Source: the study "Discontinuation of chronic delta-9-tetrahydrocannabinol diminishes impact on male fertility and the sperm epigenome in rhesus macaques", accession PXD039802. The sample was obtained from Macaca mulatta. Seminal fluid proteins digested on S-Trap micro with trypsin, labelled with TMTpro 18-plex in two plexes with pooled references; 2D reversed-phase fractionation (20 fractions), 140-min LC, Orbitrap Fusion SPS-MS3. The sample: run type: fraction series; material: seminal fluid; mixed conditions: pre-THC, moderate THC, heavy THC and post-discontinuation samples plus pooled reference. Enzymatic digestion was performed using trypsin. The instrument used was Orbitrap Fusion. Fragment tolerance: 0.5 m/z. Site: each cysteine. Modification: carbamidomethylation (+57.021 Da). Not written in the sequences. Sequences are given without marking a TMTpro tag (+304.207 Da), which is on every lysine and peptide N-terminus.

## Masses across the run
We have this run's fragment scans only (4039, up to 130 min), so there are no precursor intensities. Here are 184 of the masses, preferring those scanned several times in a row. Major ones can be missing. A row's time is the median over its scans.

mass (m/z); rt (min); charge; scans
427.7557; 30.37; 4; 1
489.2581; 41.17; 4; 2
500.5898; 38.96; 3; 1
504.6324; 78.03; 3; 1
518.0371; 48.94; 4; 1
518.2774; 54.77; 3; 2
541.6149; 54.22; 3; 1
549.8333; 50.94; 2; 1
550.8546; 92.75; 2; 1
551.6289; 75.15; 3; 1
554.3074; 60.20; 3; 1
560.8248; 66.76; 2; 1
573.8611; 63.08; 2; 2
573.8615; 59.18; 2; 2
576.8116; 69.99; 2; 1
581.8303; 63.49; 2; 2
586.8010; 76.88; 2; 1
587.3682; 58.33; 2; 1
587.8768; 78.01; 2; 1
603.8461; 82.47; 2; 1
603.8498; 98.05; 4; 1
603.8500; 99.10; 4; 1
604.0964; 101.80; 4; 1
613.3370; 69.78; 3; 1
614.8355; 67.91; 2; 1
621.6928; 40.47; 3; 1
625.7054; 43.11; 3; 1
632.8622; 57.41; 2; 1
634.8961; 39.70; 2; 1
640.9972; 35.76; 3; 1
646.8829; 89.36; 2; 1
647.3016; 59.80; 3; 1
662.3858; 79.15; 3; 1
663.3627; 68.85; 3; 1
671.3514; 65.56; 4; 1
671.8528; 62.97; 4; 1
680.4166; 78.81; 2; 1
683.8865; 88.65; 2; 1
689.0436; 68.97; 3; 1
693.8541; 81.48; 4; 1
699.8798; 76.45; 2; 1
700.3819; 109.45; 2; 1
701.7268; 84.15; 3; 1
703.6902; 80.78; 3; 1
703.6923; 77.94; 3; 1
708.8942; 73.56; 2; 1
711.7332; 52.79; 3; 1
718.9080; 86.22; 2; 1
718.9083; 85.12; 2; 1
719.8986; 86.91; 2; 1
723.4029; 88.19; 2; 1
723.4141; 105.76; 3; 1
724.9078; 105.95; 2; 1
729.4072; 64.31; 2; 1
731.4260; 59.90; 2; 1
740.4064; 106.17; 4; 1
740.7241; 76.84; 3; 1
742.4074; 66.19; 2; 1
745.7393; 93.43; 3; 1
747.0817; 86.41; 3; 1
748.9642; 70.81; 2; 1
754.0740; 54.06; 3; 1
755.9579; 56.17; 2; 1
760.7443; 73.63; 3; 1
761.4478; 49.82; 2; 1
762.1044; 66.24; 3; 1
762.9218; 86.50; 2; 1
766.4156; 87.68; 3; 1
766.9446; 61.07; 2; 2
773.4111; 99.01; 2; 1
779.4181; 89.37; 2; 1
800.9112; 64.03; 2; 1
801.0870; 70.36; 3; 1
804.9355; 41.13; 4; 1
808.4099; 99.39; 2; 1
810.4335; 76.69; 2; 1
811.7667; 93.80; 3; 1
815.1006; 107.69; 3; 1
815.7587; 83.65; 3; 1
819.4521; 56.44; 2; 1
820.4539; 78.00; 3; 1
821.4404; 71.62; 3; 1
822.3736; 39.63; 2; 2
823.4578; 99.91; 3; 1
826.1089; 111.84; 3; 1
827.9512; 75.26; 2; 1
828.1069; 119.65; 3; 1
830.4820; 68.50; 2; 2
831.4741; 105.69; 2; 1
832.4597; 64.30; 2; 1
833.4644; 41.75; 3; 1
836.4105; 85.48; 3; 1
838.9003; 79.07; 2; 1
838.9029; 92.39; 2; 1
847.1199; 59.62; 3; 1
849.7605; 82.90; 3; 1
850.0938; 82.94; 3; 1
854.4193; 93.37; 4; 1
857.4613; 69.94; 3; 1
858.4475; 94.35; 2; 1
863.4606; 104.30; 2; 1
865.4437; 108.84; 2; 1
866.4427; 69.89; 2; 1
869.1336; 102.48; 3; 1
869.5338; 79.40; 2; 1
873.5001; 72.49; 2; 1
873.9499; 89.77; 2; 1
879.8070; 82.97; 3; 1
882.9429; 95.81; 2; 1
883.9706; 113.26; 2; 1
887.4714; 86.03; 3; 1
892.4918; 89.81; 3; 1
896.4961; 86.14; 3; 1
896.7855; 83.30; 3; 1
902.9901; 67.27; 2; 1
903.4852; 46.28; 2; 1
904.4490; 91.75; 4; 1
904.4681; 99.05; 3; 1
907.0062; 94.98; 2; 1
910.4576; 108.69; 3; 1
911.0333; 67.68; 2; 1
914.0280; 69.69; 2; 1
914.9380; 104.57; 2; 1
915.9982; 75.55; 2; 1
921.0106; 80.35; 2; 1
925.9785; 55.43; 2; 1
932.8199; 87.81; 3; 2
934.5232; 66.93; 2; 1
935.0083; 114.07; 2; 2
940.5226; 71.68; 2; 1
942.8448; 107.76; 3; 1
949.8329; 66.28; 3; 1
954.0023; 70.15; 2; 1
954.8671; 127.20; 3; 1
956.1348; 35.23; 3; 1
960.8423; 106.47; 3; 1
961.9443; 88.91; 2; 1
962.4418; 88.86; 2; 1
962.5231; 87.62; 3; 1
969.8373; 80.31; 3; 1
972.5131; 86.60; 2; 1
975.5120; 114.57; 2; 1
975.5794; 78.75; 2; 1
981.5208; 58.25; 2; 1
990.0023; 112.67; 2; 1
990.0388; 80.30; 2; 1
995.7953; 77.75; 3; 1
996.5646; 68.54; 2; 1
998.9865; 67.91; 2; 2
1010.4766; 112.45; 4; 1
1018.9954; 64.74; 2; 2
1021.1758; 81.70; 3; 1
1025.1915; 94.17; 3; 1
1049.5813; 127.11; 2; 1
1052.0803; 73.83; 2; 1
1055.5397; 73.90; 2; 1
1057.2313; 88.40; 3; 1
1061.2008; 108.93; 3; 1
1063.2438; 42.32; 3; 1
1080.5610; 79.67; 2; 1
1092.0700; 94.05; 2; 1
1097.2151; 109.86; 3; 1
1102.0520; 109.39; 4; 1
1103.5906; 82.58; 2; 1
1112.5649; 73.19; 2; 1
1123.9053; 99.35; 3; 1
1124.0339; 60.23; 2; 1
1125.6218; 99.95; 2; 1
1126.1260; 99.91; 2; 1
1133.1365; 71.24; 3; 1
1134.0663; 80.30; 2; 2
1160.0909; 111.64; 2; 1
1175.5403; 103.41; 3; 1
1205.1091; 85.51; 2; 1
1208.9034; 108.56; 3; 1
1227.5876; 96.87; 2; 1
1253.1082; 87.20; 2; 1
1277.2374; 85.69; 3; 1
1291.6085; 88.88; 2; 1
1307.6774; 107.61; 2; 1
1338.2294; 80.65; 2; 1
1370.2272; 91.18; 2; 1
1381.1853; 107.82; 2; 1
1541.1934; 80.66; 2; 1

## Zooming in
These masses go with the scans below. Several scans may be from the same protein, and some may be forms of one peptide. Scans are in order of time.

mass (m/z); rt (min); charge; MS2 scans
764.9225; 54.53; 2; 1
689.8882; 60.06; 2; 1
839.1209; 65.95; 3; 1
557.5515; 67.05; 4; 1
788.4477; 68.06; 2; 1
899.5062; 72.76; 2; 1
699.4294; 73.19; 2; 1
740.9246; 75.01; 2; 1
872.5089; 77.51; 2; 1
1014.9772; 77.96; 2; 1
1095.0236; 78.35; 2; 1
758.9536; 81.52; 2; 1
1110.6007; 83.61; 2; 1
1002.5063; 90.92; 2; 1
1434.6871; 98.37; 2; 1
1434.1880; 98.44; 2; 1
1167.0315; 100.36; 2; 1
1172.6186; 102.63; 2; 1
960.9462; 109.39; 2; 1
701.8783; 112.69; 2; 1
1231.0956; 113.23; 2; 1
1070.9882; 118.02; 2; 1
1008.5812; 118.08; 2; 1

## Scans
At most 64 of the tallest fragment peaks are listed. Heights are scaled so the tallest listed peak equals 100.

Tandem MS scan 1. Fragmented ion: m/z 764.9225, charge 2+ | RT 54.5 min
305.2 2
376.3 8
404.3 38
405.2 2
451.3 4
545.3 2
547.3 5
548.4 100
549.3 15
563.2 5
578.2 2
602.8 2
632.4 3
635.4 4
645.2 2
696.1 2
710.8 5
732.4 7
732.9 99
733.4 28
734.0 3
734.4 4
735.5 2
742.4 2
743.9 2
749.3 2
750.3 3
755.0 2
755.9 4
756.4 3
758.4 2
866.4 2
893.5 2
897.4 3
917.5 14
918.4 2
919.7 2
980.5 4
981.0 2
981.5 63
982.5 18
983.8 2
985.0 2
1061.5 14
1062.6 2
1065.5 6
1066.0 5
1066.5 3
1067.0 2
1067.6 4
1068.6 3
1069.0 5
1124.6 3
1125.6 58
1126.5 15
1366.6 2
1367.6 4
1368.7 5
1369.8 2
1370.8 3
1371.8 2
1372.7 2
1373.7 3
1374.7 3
Fragment matches: 451.3 [y1 +K], 548.4 [y2 +P], 750.3 [y4 +SD], 897.4 [y5 +M[Oxidation]], 1125.6 [y7 +PM], 404.3 [b1 +V], 632.4 [b3 +PM], 981.5 [b6 +M[Oxidation]SD], 732.4 [y4-H2O], 733.4 [y4-NH3], 1061.5 [b7-NH3], 376.3 [a1], 755.9 [p-H2O++], 405.2 [b1 M+1], 549.3 [y2 M+1], 982.5 [b6 M+1], 1062.6 [b7-NH3 M+1], 1126.5 [y7 M+1]
Candidates: {"VPMM[Oxidation]SDPK": 0.98}
Source protein: Serpin family F member 1 (SERPINF1, F6ZGR2)

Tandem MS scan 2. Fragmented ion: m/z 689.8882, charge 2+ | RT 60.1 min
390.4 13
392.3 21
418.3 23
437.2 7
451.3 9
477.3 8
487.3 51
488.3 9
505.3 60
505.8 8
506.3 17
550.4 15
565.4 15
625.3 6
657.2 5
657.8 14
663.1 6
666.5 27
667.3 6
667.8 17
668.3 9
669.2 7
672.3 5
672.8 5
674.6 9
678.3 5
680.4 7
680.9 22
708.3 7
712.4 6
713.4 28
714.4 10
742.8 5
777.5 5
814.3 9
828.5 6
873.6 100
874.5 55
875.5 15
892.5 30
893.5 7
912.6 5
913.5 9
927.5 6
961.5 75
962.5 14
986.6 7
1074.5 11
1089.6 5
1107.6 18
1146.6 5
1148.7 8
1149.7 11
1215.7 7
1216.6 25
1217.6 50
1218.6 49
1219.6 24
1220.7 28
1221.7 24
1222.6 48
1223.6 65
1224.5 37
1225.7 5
Fragment matches: 487.3 [y4], 713.4 [y6 +PE], 814.3 [y7 +T], 961.5 [y8 +F], 418.3 [b1 +I], 565.4 [b2 +F], 666.5 [b3 +T], 892.5 [b5 +PE], 1107.6 [b7 +TN], 1089.6 [b7-H2O], 390.4 [a1], 680.9 [p-H2O++], 488.3 [y4 M+1], 667.3 [b3 M+1], 714.4 [y6 M+1], 893.5 [b5 M+1], 962.5 [y8 M+1]
Candidates: {"IFTPETNPR": 0.98}
Source protein: Plasminogen (PLG, P12545)

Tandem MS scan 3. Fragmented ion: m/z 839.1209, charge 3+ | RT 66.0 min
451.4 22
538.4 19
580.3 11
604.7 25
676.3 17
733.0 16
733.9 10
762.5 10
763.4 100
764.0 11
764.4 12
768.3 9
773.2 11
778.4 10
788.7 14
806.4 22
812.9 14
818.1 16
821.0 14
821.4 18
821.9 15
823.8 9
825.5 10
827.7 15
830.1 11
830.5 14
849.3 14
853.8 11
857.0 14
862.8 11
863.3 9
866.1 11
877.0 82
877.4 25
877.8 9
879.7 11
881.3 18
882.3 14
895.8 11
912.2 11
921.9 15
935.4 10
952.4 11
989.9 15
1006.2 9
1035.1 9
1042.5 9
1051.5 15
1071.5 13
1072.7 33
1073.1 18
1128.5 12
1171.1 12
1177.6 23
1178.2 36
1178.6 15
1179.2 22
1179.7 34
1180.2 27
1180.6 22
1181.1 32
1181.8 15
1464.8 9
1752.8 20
Fragment matches: 451.4 [y1 +K], 538.4 [y2 +S], 763.4 [y4 +PQ], 1051.5 [y6 +CQ], 935.4 [y12++], 676.3 [b8++], 1464.8 [b9 +L], 733.0 [b9++], 812.9 [b10++ +C], 1752.8 [b11 +Q], 877.0 [b11++], 989.9 [b13++ +PQ], 1042.5 [b6-H2O]
Candidates: {"LVEREEYQLCQPQSK": 0.99}
Source protein: Ephrin-A1 (EFNA1, A0A5F8AJF3)

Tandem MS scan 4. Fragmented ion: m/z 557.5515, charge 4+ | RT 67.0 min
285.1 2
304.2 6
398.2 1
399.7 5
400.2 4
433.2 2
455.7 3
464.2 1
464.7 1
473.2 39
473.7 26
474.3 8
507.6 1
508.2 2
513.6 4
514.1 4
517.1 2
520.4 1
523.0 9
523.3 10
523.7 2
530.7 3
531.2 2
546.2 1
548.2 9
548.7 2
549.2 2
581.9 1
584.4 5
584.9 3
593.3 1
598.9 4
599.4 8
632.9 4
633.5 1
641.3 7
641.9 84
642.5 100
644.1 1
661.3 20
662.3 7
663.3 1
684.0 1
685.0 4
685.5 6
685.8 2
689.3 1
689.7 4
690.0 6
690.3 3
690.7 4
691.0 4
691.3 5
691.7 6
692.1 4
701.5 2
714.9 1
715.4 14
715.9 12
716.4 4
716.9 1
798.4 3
Fragment matches: 304.2 [y2 +ER], 433.2 [y3 +E], 548.2 [y4 +D], 661.3 [y5 +L], 798.4 [y6 +H], 399.7 [y6++], 473.2 [y7++ +F], 530.7 [y8++ +D], 641.9 [b6++], 715.4 [b7++ +F], 523.3 [b8+++ +H], 599.4 [b10+++ +LD], 662.3 [y5 M+1]
Candidates: {"KTSLEDFHLDEER": 0.99}
Source protein: Serpin family F member 1 (SERPINF1, F6ZGR2)

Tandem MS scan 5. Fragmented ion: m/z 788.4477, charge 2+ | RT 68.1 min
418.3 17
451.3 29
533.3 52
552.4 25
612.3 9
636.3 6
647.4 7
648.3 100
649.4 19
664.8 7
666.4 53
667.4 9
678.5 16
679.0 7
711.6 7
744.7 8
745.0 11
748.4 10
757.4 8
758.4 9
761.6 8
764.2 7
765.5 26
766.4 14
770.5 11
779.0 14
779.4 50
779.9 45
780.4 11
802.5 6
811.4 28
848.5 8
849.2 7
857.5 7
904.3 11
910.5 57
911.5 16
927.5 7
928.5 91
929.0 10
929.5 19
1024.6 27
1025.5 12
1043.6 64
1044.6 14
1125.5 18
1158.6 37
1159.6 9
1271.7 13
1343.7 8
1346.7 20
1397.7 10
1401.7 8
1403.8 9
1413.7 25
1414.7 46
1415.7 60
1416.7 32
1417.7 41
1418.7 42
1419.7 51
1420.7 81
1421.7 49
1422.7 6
Fragment matches: 451.3 [y1 +K], 552.4 [y2 +T], 666.4 [y3 +N], 765.5 [y4 +V], 928.5 [y5 +Y], 1043.6 [y6 +D], 1158.6 [y7 +D], 418.3 [b1 +L], 533.3 [b2 +D], 648.3 [b3 +D], 811.4 [b4 +Y], 910.5 [b5 +V], 1024.6 [b6 +N], 1125.5 [b7 +T], 748.4 [y4-NH3], 779.4 [p-H2O++], 667.4 [y3 M+1], 766.4 [y4 M+1], 1025.5 [b6 M+1], 1044.6 [y6 M+1], 1159.6 [y7 M+1]
Candidates: {"LDDYVNTK": 0.99}
Source protein: Plasminogen (PLG, P12545)

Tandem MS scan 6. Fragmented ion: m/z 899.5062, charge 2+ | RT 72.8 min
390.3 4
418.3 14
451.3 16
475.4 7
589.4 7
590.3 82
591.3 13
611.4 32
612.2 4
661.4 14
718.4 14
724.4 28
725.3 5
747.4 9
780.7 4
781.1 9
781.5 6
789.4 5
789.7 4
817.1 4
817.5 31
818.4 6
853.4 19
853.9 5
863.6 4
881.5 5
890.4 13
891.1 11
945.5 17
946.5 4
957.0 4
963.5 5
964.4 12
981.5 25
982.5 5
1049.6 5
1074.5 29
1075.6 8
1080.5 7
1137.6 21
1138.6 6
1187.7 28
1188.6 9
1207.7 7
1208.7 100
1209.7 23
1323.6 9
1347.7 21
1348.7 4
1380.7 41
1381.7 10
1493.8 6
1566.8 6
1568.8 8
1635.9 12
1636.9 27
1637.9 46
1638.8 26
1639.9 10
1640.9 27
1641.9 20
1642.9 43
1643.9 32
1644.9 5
Fragment matches: 451.3 [y1 +K], 611.4 [y2 +C], 724.4 [y3 +L], 853.4 [y4 +E], 981.5 [y5 +Q], 1080.5 [y6 +V], 1137.6 [y7 +G], 1208.7 [y8 +A], 1323.6 [y9 +D], 1380.7 [y10 +G], 418.3 [b1 +L], 475.4 [b2 +G], 590.3 [b3 +D], 661.4 [b4 +A], 718.4 [b5 +G], 817.5 [b6 +V], 945.5 [b7 +Q], 1074.5 [b8 +E], 1187.7 [b9 +L], 1347.7 [b10 +C], 963.5 [y5-H2O], 964.4 [y5-NH3], 390.3 [a1], 789.4 [a6], 890.4 [p-H2O++], 591.3 [b3 M+1], 612.2 [y2 M+1], 725.3 [y3 M+1], 818.4 [b6 M+1], 946.5 [b7 M+1], 982.5 [y5 M+1], 1075.6 [b8 M+1], 1138.6 [y7 M+1], 1188.6 [b9 M+1], 1209.7 [y8 M+1], 1348.7 [b10 M+1], 1381.7 [y10 M+1]
Candidates: {"LGDAGVQELCK": 0.99}
Source protein: Ribonuclease inhibitor (LOC720791, F7CA88)

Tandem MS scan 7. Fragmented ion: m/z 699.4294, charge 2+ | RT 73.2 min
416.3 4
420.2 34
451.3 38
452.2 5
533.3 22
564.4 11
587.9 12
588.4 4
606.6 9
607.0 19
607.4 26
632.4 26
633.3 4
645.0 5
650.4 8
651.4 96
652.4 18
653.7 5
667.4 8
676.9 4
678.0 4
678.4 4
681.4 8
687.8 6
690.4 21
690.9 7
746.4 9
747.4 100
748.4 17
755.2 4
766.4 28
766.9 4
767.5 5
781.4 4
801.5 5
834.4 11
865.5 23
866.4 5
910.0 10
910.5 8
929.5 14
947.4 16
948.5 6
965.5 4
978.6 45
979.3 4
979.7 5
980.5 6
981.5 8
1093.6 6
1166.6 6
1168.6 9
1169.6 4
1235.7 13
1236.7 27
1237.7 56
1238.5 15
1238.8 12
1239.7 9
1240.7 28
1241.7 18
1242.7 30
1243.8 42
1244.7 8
Fragment matches: 451.3 [y1 +K], 564.4 [y2 +I], 651.4 [y3 +S], 766.4 [y4 +D], 865.5 [y5 +V], 978.6 [y6 +I], 420.2 [b1 +D], 533.3 [b2 +I], 632.4 [b3 +V], 747.4 [b4 +D], 834.4 [b5 +S], 947.4 [b6 +I], 929.5 [b6-H2O], 690.4 [p-H2O++], 452.2 [y1 M+1], 652.4 [y3 M+1], 748.4 [b4 M+1], 866.4 [y5 M+1], 948.5 [b6 M+1]
Candidates: {"DIVDSIK": 0.98}
Source protein: Annexin (ANXA3, F6Z8Y2)

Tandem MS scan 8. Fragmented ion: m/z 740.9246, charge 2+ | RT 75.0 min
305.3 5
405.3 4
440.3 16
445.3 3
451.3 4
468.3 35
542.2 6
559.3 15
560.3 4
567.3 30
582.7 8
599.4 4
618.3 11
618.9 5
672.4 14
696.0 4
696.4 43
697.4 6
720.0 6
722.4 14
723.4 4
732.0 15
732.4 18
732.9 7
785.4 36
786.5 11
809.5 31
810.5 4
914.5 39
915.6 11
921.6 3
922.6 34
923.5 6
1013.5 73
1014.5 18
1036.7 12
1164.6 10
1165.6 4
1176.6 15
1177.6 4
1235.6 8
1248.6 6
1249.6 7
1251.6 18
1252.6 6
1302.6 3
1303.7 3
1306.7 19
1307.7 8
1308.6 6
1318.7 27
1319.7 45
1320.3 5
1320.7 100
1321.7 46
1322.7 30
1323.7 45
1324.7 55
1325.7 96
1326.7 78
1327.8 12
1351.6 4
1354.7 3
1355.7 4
Fragment matches: 445.3 [y4], 559.3 [y5 +N], 672.4 [y6 +I], 785.4 [y7 +L], 914.5 [y8 +E], 1013.5 [y9 +V], 468.3 [b1 +Y], 567.3 [b2 +V], 696.4 [b3 +E], 809.5 [b4 +L], 922.6 [b5 +I], 1036.7 [b6 +N], 1164.6 [b7 +Q], 1235.6 [b8 +A], 1306.7 [b9 +A], 542.2 [y5-NH3], 440.3 [a1], 732.0 [p-H2O++], 560.3 [y5 M+1], 697.4 [b3 M+1], 786.5 [y7 M+1], 810.5 [b4 M+1], 915.6 [y8 M+1], 923.5 [b5 M+1], 1014.5 [y9 M+1], 1165.6 [b7 M+1], 1307.7 [b9 M+1]
Candidates: {"YVELINQAAR": 0.99}
Source protein: Angiotensin-converting enzyme (ACE, A0A1D5R9B8)

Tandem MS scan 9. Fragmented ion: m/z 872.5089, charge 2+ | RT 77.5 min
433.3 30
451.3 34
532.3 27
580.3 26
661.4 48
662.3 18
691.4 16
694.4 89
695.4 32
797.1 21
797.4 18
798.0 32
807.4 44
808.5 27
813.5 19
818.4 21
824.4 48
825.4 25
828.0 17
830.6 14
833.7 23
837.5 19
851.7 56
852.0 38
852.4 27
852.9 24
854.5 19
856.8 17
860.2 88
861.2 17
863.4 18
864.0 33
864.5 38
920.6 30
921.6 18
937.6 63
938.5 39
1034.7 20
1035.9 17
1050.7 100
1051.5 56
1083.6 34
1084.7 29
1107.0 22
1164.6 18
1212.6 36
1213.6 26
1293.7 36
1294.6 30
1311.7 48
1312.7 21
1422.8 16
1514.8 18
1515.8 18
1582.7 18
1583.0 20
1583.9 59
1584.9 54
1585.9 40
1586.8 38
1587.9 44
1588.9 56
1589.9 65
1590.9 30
Fragment matches: 451.3 [y1 +K], 580.3 [y2 +E], 694.4 [y3 +N], 807.4 [y4 +I], 920.6 [y5 +L], 1083.6 [y6 +Y], 1212.6 [y7 +E], 1311.7 [y8 +V], 433.3 [b1 +Q], 532.3 [b2 +V], 661.4 [b3 +E], 824.4 [b4 +Y], 937.6 [b5 +L], 1050.7 [b6 +I], 1164.6 [b7 +N], 1293.7 [b8 +E], 864.0 [p-H2O++], 864.5 [p-NH3++], 662.3 [b3 M+1], 695.4 [y3 M+1], 808.5 [y4 M+1], 825.4 [b4 M+1], 921.6 [y5 M+1], 938.5 [b5 M+1], 1051.5 [b6 M+1], 1084.7 [y6 M+1], 1213.6 [y7 M+1], 1294.6 [b8 M+1], 1312.7 [y8 M+1]
Candidates: {"QVEYLINEK": 0.99}
Source protein: Aspartate aminotransferase (GOT1, H9EVG6)

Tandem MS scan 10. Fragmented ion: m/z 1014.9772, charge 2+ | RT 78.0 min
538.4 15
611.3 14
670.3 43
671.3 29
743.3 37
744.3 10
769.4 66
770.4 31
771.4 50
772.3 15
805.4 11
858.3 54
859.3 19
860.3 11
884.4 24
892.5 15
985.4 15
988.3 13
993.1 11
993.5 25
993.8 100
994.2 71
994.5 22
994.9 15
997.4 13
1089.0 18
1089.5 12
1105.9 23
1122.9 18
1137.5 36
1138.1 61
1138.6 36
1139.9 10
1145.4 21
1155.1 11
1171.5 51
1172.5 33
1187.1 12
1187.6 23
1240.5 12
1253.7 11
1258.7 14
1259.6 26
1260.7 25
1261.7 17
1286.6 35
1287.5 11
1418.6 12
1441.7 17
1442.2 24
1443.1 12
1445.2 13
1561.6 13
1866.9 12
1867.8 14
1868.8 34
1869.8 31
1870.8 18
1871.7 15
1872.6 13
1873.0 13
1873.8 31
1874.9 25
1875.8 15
Fragment matches: 611.3 [y2 +CK], 771.4 [y3 +C], 884.4 [y4 +I], 985.4 [y5 +T], 1171.5 [y6 +W], 1286.6 [y7 +D], 1561.6 [y9 +CD], 743.3 [b3 +YCD], 858.3 [b4 +D], 1145.4 [b6 +WT], 1418.6 [b8 +IC], 1240.5 [b7-H2O], 744.3 [b3 M+1], 772.3 [y3 M+1], 859.3 [b4 M+1], 1172.5 [y6 M+1], 1287.5 [y7 M+1]
Candidates: {"YCDDWTICCK": 0.99}
Source protein: Beta-defensin (EGK_18674, G7N0G8)

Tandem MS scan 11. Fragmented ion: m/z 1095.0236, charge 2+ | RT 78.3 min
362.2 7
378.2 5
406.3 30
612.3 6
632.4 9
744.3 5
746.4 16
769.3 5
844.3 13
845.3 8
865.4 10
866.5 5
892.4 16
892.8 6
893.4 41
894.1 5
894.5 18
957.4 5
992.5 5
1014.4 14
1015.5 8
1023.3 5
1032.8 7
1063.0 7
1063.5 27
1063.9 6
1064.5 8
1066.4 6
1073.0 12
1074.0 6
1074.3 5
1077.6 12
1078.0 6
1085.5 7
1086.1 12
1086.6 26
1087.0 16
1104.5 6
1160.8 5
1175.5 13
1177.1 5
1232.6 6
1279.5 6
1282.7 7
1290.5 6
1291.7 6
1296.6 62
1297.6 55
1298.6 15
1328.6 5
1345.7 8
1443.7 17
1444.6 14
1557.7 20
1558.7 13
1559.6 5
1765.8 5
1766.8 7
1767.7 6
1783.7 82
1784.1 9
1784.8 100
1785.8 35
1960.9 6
Fragment matches: 612.3 [y4], 844.3 [y6 +TM], 957.4 [y7 +L], 1014.4 [y8 +G], 1085.5 [y9 +A], 1296.6 [y11 +PN], 1443.7 [y12 +F], 1557.7 [y13 +N], 1783.7 [y15 +PE], 892.4 [y15++], 406.3 [b1 +T], 632.4 [b3 +PE], 746.4 [b4 +N], 893.4 [b5 +F], 1104.5 [b7 +PN], 1175.5 [b8 +A], 1232.6 [b9 +G], 1345.7 [b10 +L], 1279.5 [y11-NH3], 1765.8 [y15-H2O], 1766.8 [y15-NH3], 1328.6 [b10-NH3], 378.2 [a1], 865.4 [a5], 1086.1 [p-H2O++], 1087.0 [p-NH3++], 845.3 [y6 M+1], 1015.5 [y8 M+1], 1297.6 [y11 M+1], 1444.6 [y12 M+1], 1558.7 [y13 M+1], 1767.7 [y15-NH3 M+1]
Candidates: {"TPENFPNAGLTMNYCR": 0.99}
Source protein: Plasminogen (PLG, P12545)

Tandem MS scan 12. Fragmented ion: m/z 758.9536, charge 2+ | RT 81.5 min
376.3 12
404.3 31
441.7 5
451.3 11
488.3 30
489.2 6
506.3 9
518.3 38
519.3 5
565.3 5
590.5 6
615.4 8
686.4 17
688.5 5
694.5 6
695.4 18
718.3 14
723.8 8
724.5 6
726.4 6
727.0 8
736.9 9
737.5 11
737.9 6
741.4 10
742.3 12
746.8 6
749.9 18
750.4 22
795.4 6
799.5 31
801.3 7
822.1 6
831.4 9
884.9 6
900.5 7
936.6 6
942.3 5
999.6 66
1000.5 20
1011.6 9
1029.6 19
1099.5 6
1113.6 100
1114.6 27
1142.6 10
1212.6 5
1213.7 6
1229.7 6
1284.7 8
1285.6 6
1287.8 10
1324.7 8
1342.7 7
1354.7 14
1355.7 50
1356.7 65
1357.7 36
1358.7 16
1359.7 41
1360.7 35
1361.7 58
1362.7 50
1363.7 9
Fragment matches: 488.3 [y4], 718.3 [y6 +TE], 831.4 [y7 +L], 999.6 [y9 +PA], 1113.6 [y10 +N], 404.3 [b1 +V], 518.3 [b2 +N], 615.4 [b3 +P], 686.4 [b4 +A], 799.5 [b5 +L], 900.5 [b6 +T], 1029.6 [b7 +E], 1142.6 [b8 +L], 1229.7 [b9 +S], 1342.7 [b10 +L], 1011.6 [b7-H2O], 1212.6 [b9-NH3], 1324.7 [b10-H2O], 376.3 [a1], 749.9 [p-H2O++], 489.2 [y4 M+1], 519.3 [b2 M+1], 1000.5 [y9 M+1], 1114.6 [y10 M+1]
Candidates: {"VNPALTELSLR": 0.99}
Source protein: Ribonuclease inhibitor (LOC720791, F7CA88)

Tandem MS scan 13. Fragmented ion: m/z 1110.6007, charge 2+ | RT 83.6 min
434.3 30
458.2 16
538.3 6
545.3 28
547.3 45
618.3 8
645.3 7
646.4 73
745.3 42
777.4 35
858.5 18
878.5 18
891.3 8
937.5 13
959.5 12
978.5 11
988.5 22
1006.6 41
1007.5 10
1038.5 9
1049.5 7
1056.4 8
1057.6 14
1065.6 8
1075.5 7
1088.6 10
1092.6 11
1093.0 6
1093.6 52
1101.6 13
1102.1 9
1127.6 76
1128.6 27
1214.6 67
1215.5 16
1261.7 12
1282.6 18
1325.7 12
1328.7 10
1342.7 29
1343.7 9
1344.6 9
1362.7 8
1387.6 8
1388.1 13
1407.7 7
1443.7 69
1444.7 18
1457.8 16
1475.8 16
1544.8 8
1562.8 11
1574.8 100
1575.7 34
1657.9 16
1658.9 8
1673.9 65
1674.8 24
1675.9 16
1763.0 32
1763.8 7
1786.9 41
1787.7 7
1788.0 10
Fragment matches: 458.2 [y4], 545.3 [y5 +S], 745.3 [y7 +SL], 858.5 [y8 +L], 959.5 [y9 +T], 1127.6 [y11 +PA], 1214.6 [y12 +S], 1342.7 [y13 +Q], 1443.7 [y14 +T], 1574.8 [y15 +M], 1673.9 [y16 +V], 1786.9 [y17 +I], 434.3 [b1 +E], 547.3 [b2 +I], 646.4 [b3 +V], 777.4 [b4 +M], 878.5 [b5 +T], 1006.6 [b6 +Q], 1093.6 [b7 +S], 1261.7 [b9 +PA], 1362.7 [b10 +T], 1475.8 [b11 +L], 1562.8 [b12 +S], 1763.0 [b14 +LS], 1325.7 [y13-NH3], 988.5 [b6-H2O], 1075.5 [b7-H2O], 1457.8 [b11-H2O], 1544.8 [b12-H2O], 1657.9 [b13-H2O], 618.3 [a3], 978.5 [a6], 1065.6 [a7], 1101.6 [p-H2O++], 1007.5 [b6 M+1], 1128.6 [y11 M+1], 1215.5 [y12 M+1], 1343.7 [y13 M+1], 1444.7 [y14 M+1], 1575.7 [y15 M+1], 1674.8 [y16 M+1], 1763.8 [b14 M+1], 1787.7 [y17 M+1]
Candidates: {"EIVMTQSPATLSLSPGER": 0.99}
Source protein: Ig-like domain-containing protein (LOC106993071, F7G0V7)

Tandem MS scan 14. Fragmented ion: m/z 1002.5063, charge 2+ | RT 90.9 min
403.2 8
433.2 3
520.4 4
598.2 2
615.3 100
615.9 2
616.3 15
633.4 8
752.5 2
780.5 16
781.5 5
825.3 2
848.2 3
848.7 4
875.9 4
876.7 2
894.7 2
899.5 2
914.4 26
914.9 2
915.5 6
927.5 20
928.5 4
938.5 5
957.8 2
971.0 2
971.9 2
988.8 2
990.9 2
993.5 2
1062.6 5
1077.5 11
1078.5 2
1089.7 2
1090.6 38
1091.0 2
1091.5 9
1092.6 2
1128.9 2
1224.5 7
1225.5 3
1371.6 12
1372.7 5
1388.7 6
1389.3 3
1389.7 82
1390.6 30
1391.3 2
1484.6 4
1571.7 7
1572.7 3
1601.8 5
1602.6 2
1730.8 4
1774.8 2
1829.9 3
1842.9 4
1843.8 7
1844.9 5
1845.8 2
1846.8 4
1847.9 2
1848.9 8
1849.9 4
Fragment matches: 403.2 [y3 +EVR], 615.3 [y5 +PD], 914.4 [y8 +PSD], 1077.5 [y9 +Y], 1224.5 [y10 +F], 1371.6 [y11 +F], 1484.6 [y12 +L], 1571.7 [y13 +S], 433.2 [b1 +Q], 520.4 [b2 +S], 633.4 [b3 +L], 780.5 [b4 +F], 927.5 [b5 +F], 1090.6 [b6 +Y], 1389.7 [b9 +PSD], 1601.8 [b11 +PD], 1730.8 [b12 +E], 1829.9 [b13 +V], 752.5 [a4], 899.5 [a5], 1062.6 [a6], 781.5 [b4 M+1], 928.5 [b5 M+1], 1078.5 [y9 M+1], 1225.5 [y10 M+1], 1390.6 [b9 M+1], 1572.7 [y13 M+1]
Candidates: {"QSLFFYPSDPDEVR": 0.99}
Source protein: Arylsulfatase A (ARSA, A0A5F7ZYP7)

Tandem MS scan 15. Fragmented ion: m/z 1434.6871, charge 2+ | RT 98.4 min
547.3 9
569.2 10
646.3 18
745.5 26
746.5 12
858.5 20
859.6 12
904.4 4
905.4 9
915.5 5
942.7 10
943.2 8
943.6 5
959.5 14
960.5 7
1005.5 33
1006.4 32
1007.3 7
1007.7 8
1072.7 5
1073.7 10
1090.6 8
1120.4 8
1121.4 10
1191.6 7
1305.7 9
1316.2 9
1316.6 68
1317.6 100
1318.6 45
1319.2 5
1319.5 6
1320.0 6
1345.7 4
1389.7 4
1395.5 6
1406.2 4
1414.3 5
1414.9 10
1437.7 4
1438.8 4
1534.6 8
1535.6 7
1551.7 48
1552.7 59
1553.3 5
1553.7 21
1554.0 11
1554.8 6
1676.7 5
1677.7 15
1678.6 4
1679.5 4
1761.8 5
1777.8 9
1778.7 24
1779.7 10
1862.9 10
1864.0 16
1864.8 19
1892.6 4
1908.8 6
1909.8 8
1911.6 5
Fragment matches: 569.2 [y4], 904.4 [y7 +ATY], 1005.5 [y8 +T], 1120.4 [y9 +D], 1316.6 [y11 +PV], 1677.7 [y14 +N[Deamidated]MD], 1778.7 [y15 +T], 1909.8 [y16 +M], 547.3 [b2 +NQ], 646.3 [b3 +V], 745.5 [b4 +V], 858.5 [b5 +L], 959.5 [b6 +T], 1090.6 [b7 +M], 1191.6 [b8 +T], 1437.7 [b10 +N[Deamidated]M], 1552.7 [b11 +D], 1864.0 [b14 +PVD], 1761.8 [y15-NH3], 942.7 [b6-NH3], 1072.7 [b7-H2O], 1073.7 [b7-NH3], 1534.6 [b11-H2O], 746.5 [b4 M+1], 859.6 [b5 M+1], 960.5 [b6 M+1], 1438.8 [b10 M+1], 1535.6 [b11-H2O M+1], 1678.6 [y14 M+1], 1779.7 [y15 M+1], 1864.8 [b14 M+1]
Candidates: {"NQVVLTMTN[Deamidated]MDPVDTATYYCAR": 0.65, "NQVVLTMTNMDPVDTATYYCAR as its M+1 isotope": 0.25}
Deamidation and a 13C precursor both add about 1 Da.
Source protein: Ig-like domain-containing protein (A0A0B4J1D2)

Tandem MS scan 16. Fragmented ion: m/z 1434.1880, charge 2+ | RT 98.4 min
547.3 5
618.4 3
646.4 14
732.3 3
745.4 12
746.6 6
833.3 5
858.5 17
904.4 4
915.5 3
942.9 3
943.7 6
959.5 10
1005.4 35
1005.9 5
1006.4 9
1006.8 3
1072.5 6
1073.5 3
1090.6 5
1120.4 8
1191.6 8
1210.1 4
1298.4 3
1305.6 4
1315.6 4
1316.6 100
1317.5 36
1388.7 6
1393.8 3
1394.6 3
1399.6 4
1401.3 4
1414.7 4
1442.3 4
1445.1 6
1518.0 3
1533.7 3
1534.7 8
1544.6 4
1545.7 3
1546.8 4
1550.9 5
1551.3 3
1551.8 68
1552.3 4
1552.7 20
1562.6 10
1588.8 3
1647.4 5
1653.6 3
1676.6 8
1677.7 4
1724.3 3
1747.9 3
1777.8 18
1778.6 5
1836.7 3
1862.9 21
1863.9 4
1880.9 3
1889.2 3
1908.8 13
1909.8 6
Fragment matches: 732.3 [y5], 833.3 [y6 +T], 904.4 [y7 +A], 1005.4 [y8 +T], 1120.4 [y9 +D], 1316.6 [y11 +PV], 1562.6 [y13 +MD], 1676.6 [y14 +N], 1777.8 [y15 +T], 1908.8 [y16 +M], 547.3 [b2 +NQ], 646.4 [b3 +V], 745.4 [b4 +V], 858.5 [b5 +L], 959.5 [b6 +T], 1090.6 [b7 +M], 1191.6 [b8 +T], 1305.6 [b9 +N], 1551.8 [b11 +MD], 1747.9 [b13 +PV], 1862.9 [b14 +D], 1414.7 [y12-NH3], 1544.6 [y13-H2O], 1072.5 [b7-H2O], 1533.7 [b11-H2O], 1534.7 [b11-NH3], 618.4 [a3], 746.6 [b4 M+1], 1317.5 [y11 M+1], 1545.7 [y13-H2O M+1], 1677.7 [y14 M+1], 1778.6 [y15 M+1], 1863.9 [b14 M+1], 1909.8 [y16 M+1]
Candidates: {"NQVVLTMTNMDPVDTATYYCAR": 0.99}
Source protein: Ig-like domain-containing protein (A0A0B4J1D2)

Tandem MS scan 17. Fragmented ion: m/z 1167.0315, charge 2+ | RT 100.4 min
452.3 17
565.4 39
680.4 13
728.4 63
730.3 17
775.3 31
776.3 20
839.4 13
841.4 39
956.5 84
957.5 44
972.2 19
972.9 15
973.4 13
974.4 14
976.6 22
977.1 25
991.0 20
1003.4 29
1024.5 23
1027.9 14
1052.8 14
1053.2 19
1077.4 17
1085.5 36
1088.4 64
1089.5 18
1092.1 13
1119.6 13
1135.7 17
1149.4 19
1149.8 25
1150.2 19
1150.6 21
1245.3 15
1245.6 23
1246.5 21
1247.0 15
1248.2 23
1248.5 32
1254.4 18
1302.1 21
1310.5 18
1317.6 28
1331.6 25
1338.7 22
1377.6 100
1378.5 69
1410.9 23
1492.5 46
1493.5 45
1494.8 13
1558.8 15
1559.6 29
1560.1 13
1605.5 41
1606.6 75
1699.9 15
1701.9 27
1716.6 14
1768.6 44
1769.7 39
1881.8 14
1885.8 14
Fragment matches: 775.3 [y5], 1088.4 [y8 +PSE], 1248.5 [y9 +C], 1377.6 [y10 +E], 1492.5 [y11 +D], 1605.5 [y12 +I], 1768.6 [y13 +Y], 1881.8 [y14 +I], 452.3 [b1 +F], 565.4 [b2 +I], 728.4 [b3 +Y], 841.4 [b4 +I], 956.5 [b5 +D], 1085.5 [b6 +E], 1245.6 [b7 +C], 1558.8 [b10 +PSE], 974.4 [y7-NH3], 680.4 [y10-H2O++], 776.3 [y5 M+1], 957.5 [b5 M+1], 1089.5 [y8 M+1], 1246.5 [b7 M+1], 1378.5 [y10 M+1], 1493.5 [y11 M+1], 1769.7 [y13 M+1]
Candidates: {"FIYIDECPSEYYNCR": 0.99}
Source protein: Beta-defensin (EGK_18674, G7N0G8)

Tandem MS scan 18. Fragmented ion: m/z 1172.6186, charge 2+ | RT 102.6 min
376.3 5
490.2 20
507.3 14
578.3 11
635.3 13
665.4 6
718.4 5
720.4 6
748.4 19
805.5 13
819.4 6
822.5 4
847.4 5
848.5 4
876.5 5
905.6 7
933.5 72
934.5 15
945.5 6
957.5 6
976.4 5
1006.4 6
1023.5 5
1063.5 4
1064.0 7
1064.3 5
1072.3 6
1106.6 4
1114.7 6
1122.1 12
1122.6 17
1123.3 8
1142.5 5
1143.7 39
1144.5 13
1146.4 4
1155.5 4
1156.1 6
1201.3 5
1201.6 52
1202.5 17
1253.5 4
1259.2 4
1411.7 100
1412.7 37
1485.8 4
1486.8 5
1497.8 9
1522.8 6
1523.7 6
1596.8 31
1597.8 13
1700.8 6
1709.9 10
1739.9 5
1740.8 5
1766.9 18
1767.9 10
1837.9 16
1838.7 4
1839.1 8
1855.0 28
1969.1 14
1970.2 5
Fragment matches: 490.2 [y4], 718.4 [y6 +LD], 847.4 [y7 +E], 976.4 [y8 +E], 1201.6 [y10 +PQ], 1411.7 [y12 +PL], 1596.8 [y14 +GQ], 1709.9 [y15 +L], 1766.9 [y16 +G], 1837.9 [y17 +A], 1969.1 [y18 +M], 376.3 [b1 +A], 507.3 [b2 +M], 578.3 [b3 +A], 635.3 [b4 +G], 748.4 [b5 +L], 805.5 [b6 +G], 933.5 [b7 +Q], 1143.7 [b9 +PL], 1497.8 [b12 +PQE], 1739.9 [b14 +EL], 1855.0 [b15 +D], 1522.8 [y13-NH3], 720.4 [a5], 905.6 [a7], 934.5 [b7 M+1], 1144.5 [b9 M+1], 1202.5 [y10 M+1], 1412.7 [y12 M+1], 1523.7 [y13-NH3 M+1], 1597.8 [y14 M+1], 1740.8 [b14 M+1], 1767.9 [y16 M+1], 1970.2 [y18 M+1]
Candidates: {"AMAGLGQPLPQEELDAMIR": 0.99}
Source protein: Calmodulin like 5 (CALML5, F7HMI0)

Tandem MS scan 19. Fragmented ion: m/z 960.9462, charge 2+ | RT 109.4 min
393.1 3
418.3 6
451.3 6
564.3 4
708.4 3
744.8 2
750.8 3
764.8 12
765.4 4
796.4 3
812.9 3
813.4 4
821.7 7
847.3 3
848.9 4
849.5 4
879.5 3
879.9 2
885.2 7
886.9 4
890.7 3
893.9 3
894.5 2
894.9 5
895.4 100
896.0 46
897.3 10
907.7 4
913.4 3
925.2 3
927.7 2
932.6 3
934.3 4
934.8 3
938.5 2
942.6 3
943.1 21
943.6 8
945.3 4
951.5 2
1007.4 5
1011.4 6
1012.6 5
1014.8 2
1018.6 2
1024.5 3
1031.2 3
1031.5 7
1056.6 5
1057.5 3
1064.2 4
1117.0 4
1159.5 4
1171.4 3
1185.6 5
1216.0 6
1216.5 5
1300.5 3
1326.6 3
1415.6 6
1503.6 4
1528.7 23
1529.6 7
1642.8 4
Fragment matches: 393.1 [y3 +NFL], 1024.5 [y8], 1503.6 [y12], 418.3 [b1 +L], 796.4 [b4 +SCM], 897.3 [b5 +T], 1011.4 [b6 +N], 1171.4 [b7 +C], 1300.5 [b8 +E], 1415.6 [b9 +D], 1528.7 [b10 +I], 1642.8 [b11 +N], 1007.4 [y8-NH3], 879.5 [b5-H2O], 1529.6 [b10 M+1]
Candidates: {"LSCMTNCEDINFL": 0.90}
Source protein: Prostate and testis expressed 2 (PATE2, A0A1D5QFY0)

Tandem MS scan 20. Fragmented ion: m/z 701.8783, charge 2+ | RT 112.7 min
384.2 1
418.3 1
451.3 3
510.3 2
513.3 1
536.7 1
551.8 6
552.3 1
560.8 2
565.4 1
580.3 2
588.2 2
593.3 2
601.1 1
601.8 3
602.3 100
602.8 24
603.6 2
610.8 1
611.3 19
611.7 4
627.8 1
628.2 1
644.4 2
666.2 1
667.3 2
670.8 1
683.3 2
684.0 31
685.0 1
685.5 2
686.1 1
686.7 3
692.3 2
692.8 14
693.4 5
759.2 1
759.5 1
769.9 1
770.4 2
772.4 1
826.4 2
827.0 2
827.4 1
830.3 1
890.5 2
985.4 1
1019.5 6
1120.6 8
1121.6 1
Fragment matches: 1019.5 [b6], 1120.6 [b7 +T], 692.8 [p-H2O++], 1121.6 [b7 M+1]
Candidates: {"ILLDMETTY": 0.85}
Source protein: Angiotensin-converting enzyme (ACE, A0A1D5R9B8)

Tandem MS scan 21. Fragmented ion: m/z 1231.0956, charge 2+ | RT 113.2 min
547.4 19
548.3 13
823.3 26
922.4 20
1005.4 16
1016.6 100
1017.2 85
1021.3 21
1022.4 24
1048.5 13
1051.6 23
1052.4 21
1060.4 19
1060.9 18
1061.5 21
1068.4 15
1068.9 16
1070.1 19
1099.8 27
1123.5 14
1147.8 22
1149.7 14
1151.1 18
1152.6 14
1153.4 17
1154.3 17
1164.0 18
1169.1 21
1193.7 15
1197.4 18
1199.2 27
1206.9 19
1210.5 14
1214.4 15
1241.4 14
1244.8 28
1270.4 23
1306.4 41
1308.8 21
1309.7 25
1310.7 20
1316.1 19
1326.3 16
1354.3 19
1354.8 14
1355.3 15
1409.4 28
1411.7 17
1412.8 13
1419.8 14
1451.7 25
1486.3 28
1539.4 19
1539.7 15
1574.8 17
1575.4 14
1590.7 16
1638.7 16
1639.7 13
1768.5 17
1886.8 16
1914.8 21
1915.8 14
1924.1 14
Fragment matches: no ion series assigned
Candidates: no reliable match

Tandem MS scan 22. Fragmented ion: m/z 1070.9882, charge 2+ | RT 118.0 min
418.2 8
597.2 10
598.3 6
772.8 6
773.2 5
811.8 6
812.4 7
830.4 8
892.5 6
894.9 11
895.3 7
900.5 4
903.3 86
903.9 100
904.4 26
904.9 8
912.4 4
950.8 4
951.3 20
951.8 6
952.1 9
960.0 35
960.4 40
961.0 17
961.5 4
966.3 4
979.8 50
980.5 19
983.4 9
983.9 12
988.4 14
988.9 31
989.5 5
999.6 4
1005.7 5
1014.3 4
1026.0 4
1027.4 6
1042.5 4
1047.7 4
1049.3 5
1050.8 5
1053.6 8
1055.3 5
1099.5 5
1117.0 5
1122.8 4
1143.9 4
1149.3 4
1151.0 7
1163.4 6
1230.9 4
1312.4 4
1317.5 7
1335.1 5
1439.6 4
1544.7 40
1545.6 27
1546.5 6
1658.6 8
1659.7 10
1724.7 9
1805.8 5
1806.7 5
Fragment matches: 597.2 [y5], 418.2 [b1 +L], 812.4 [b4 +SCM[Oxidation]], 1027.4 [b6 +TN], 1544.7 [b10], 1658.6 [b11 +N], 1805.8 [b12 +F], 1312.4 [y11-NH3], 895.3 [b5-H2O], 1545.6 [b10 M+1], 1806.7 [b12 M+1]
Candidates: {"LSCM[Oxidation]TNCEDINFLGF": 0.90}
Source protein: Prostate and testis expressed 2 (PATE2, A0A1D5QFY0)

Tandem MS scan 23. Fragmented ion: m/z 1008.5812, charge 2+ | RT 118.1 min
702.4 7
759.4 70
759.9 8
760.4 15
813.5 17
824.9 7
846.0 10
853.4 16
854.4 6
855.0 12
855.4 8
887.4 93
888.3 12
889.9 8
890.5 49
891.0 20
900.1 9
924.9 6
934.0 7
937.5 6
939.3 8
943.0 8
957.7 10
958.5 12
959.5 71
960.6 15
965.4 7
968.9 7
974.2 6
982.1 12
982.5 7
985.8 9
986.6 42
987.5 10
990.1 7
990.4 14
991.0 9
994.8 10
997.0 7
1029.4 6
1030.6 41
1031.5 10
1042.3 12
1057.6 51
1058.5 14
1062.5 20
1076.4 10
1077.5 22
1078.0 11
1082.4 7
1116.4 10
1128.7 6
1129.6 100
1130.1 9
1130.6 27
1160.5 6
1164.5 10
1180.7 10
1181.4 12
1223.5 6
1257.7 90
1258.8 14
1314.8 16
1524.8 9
Fragment matches: 702.4 [y7], 759.4 [y8 +G], 887.4 [y9 +Q], 986.6 [y10 +V], 1057.6 [y11 +A], 959.5 [b6], 1030.6 [b7 +A], 1129.6 [b8 +V], 1257.7 [b9 +Q], 1314.8 [b10 +G], 1524.8 [b12 +PL], 888.3 [y9 M+1], 960.6 [b6 M+1], 987.5 [y10 M+1], 1031.5 [b7 M+1], 1058.5 [y11 M+1], 1258.8 [b9 M+1]
Candidates: {"IEIEAVAVQGPLTTASL": 0.90}
Source protein: 2-iminobutanoate/2-iminopropanoate deaminase (RIDA, A0A5F8ATC3)

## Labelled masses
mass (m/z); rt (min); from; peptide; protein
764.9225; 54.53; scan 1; VPMM[Oxidation]SDPK; SERPINF1
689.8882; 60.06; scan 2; IFTPETNPR; PLG
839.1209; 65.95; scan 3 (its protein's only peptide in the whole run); LVEREEYQLCQPQSK; EFNA1 (rests on one peptide)
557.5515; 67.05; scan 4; KTSLEDFHLDEER; SERPINF1
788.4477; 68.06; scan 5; LDDYVNTK; PLG
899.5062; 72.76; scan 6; LGDAGVQELCK; Ribonuclease inhibitor (F7CA88)
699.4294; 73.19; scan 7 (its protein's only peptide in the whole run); DIVDSIK; ANXA3 (rests on one peptide)
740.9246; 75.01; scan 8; YVELINQAAR; ACE
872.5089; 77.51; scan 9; QVEYLINEK; GOT1
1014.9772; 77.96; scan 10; YCDDWTICCK; Beta-defensin (G7N0G8)
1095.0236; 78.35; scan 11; TPENFPNAGLTMNYCR; PLG
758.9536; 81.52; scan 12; VNPALTELSLR; Ribonuclease inhibitor (F7CA88)
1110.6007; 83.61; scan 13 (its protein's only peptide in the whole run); EIVMTQSPATLSLSPGER; Ig-like domain-containing protein (F7G0V7) (rests on one peptide)
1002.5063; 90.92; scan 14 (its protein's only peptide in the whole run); QSLFFYPSDPDEVR; ARSA (rests on one peptide)
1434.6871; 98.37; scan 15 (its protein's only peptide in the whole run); NQVVLTMTN[Deamidated]MDPVDTATYYCAR (uncertain); Ig-like domain-containing protein (A0A0B4J1D2) (rests on one peptide)
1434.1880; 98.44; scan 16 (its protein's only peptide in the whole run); NQVVLTMTNMDPVDTATYYCAR; Ig-like domain-containing protein (A0A0B4J1D2) (rests on one peptide)
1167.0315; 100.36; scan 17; FIYIDECPSEYYNCR; Beta-defensin (G7N0G8)
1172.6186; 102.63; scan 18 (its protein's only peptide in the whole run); AMAGLGQPLPQEELDAMIR; CALML5 (rests on one peptide)
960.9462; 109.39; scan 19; LSCMTNCEDINFL; PATE2
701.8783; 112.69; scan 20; ILLDMETTY; ACE
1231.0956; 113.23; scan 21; unknown; -
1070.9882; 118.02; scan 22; LSCM[Oxidation]TNCEDINFLGF; PATE2
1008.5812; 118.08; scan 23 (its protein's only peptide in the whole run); IEIEAVAVQGPLTTASL; RIDA (rests on one peptide)

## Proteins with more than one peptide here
- Scans 1 and 4: 2 peptides of Serpin family F member 1 (SERPINF1, F6ZGR2). These scans cover residues 225-237 and 241-248 of its 418 residues.
- Scans 2, 5 and 11: 3 peptides of Plasminogen (PLG, P12545). These scans cover residues 22-29, 412-427 and 515-523 of its 810 residues.
- Scans 6 and 12: 2 peptides of Ribonuclease inhibitor (LOC720791, F7CA88). These scans cover residues 49-59 and 348-358 of its 456 residues.
- Scans 8 and 20: 2 peptides of Angiotensin-converting enzyme (ACE, A0A1D5R9B8). These scans cover residues 744-752 and 806-815 of its 1307 residues.
- Scans 10 and 17: 2 peptides of Beta-defensin (EGK_18674, G7N0G8). These scans cover residues 23-37 and 49-58 of its 73 residues.
- Scans 19 and 22: 2 peptides of Prostate and testis expressed 2 (PATE2, A0A1D5QFY0). These scans cover residues 95-109 of its 130 residues.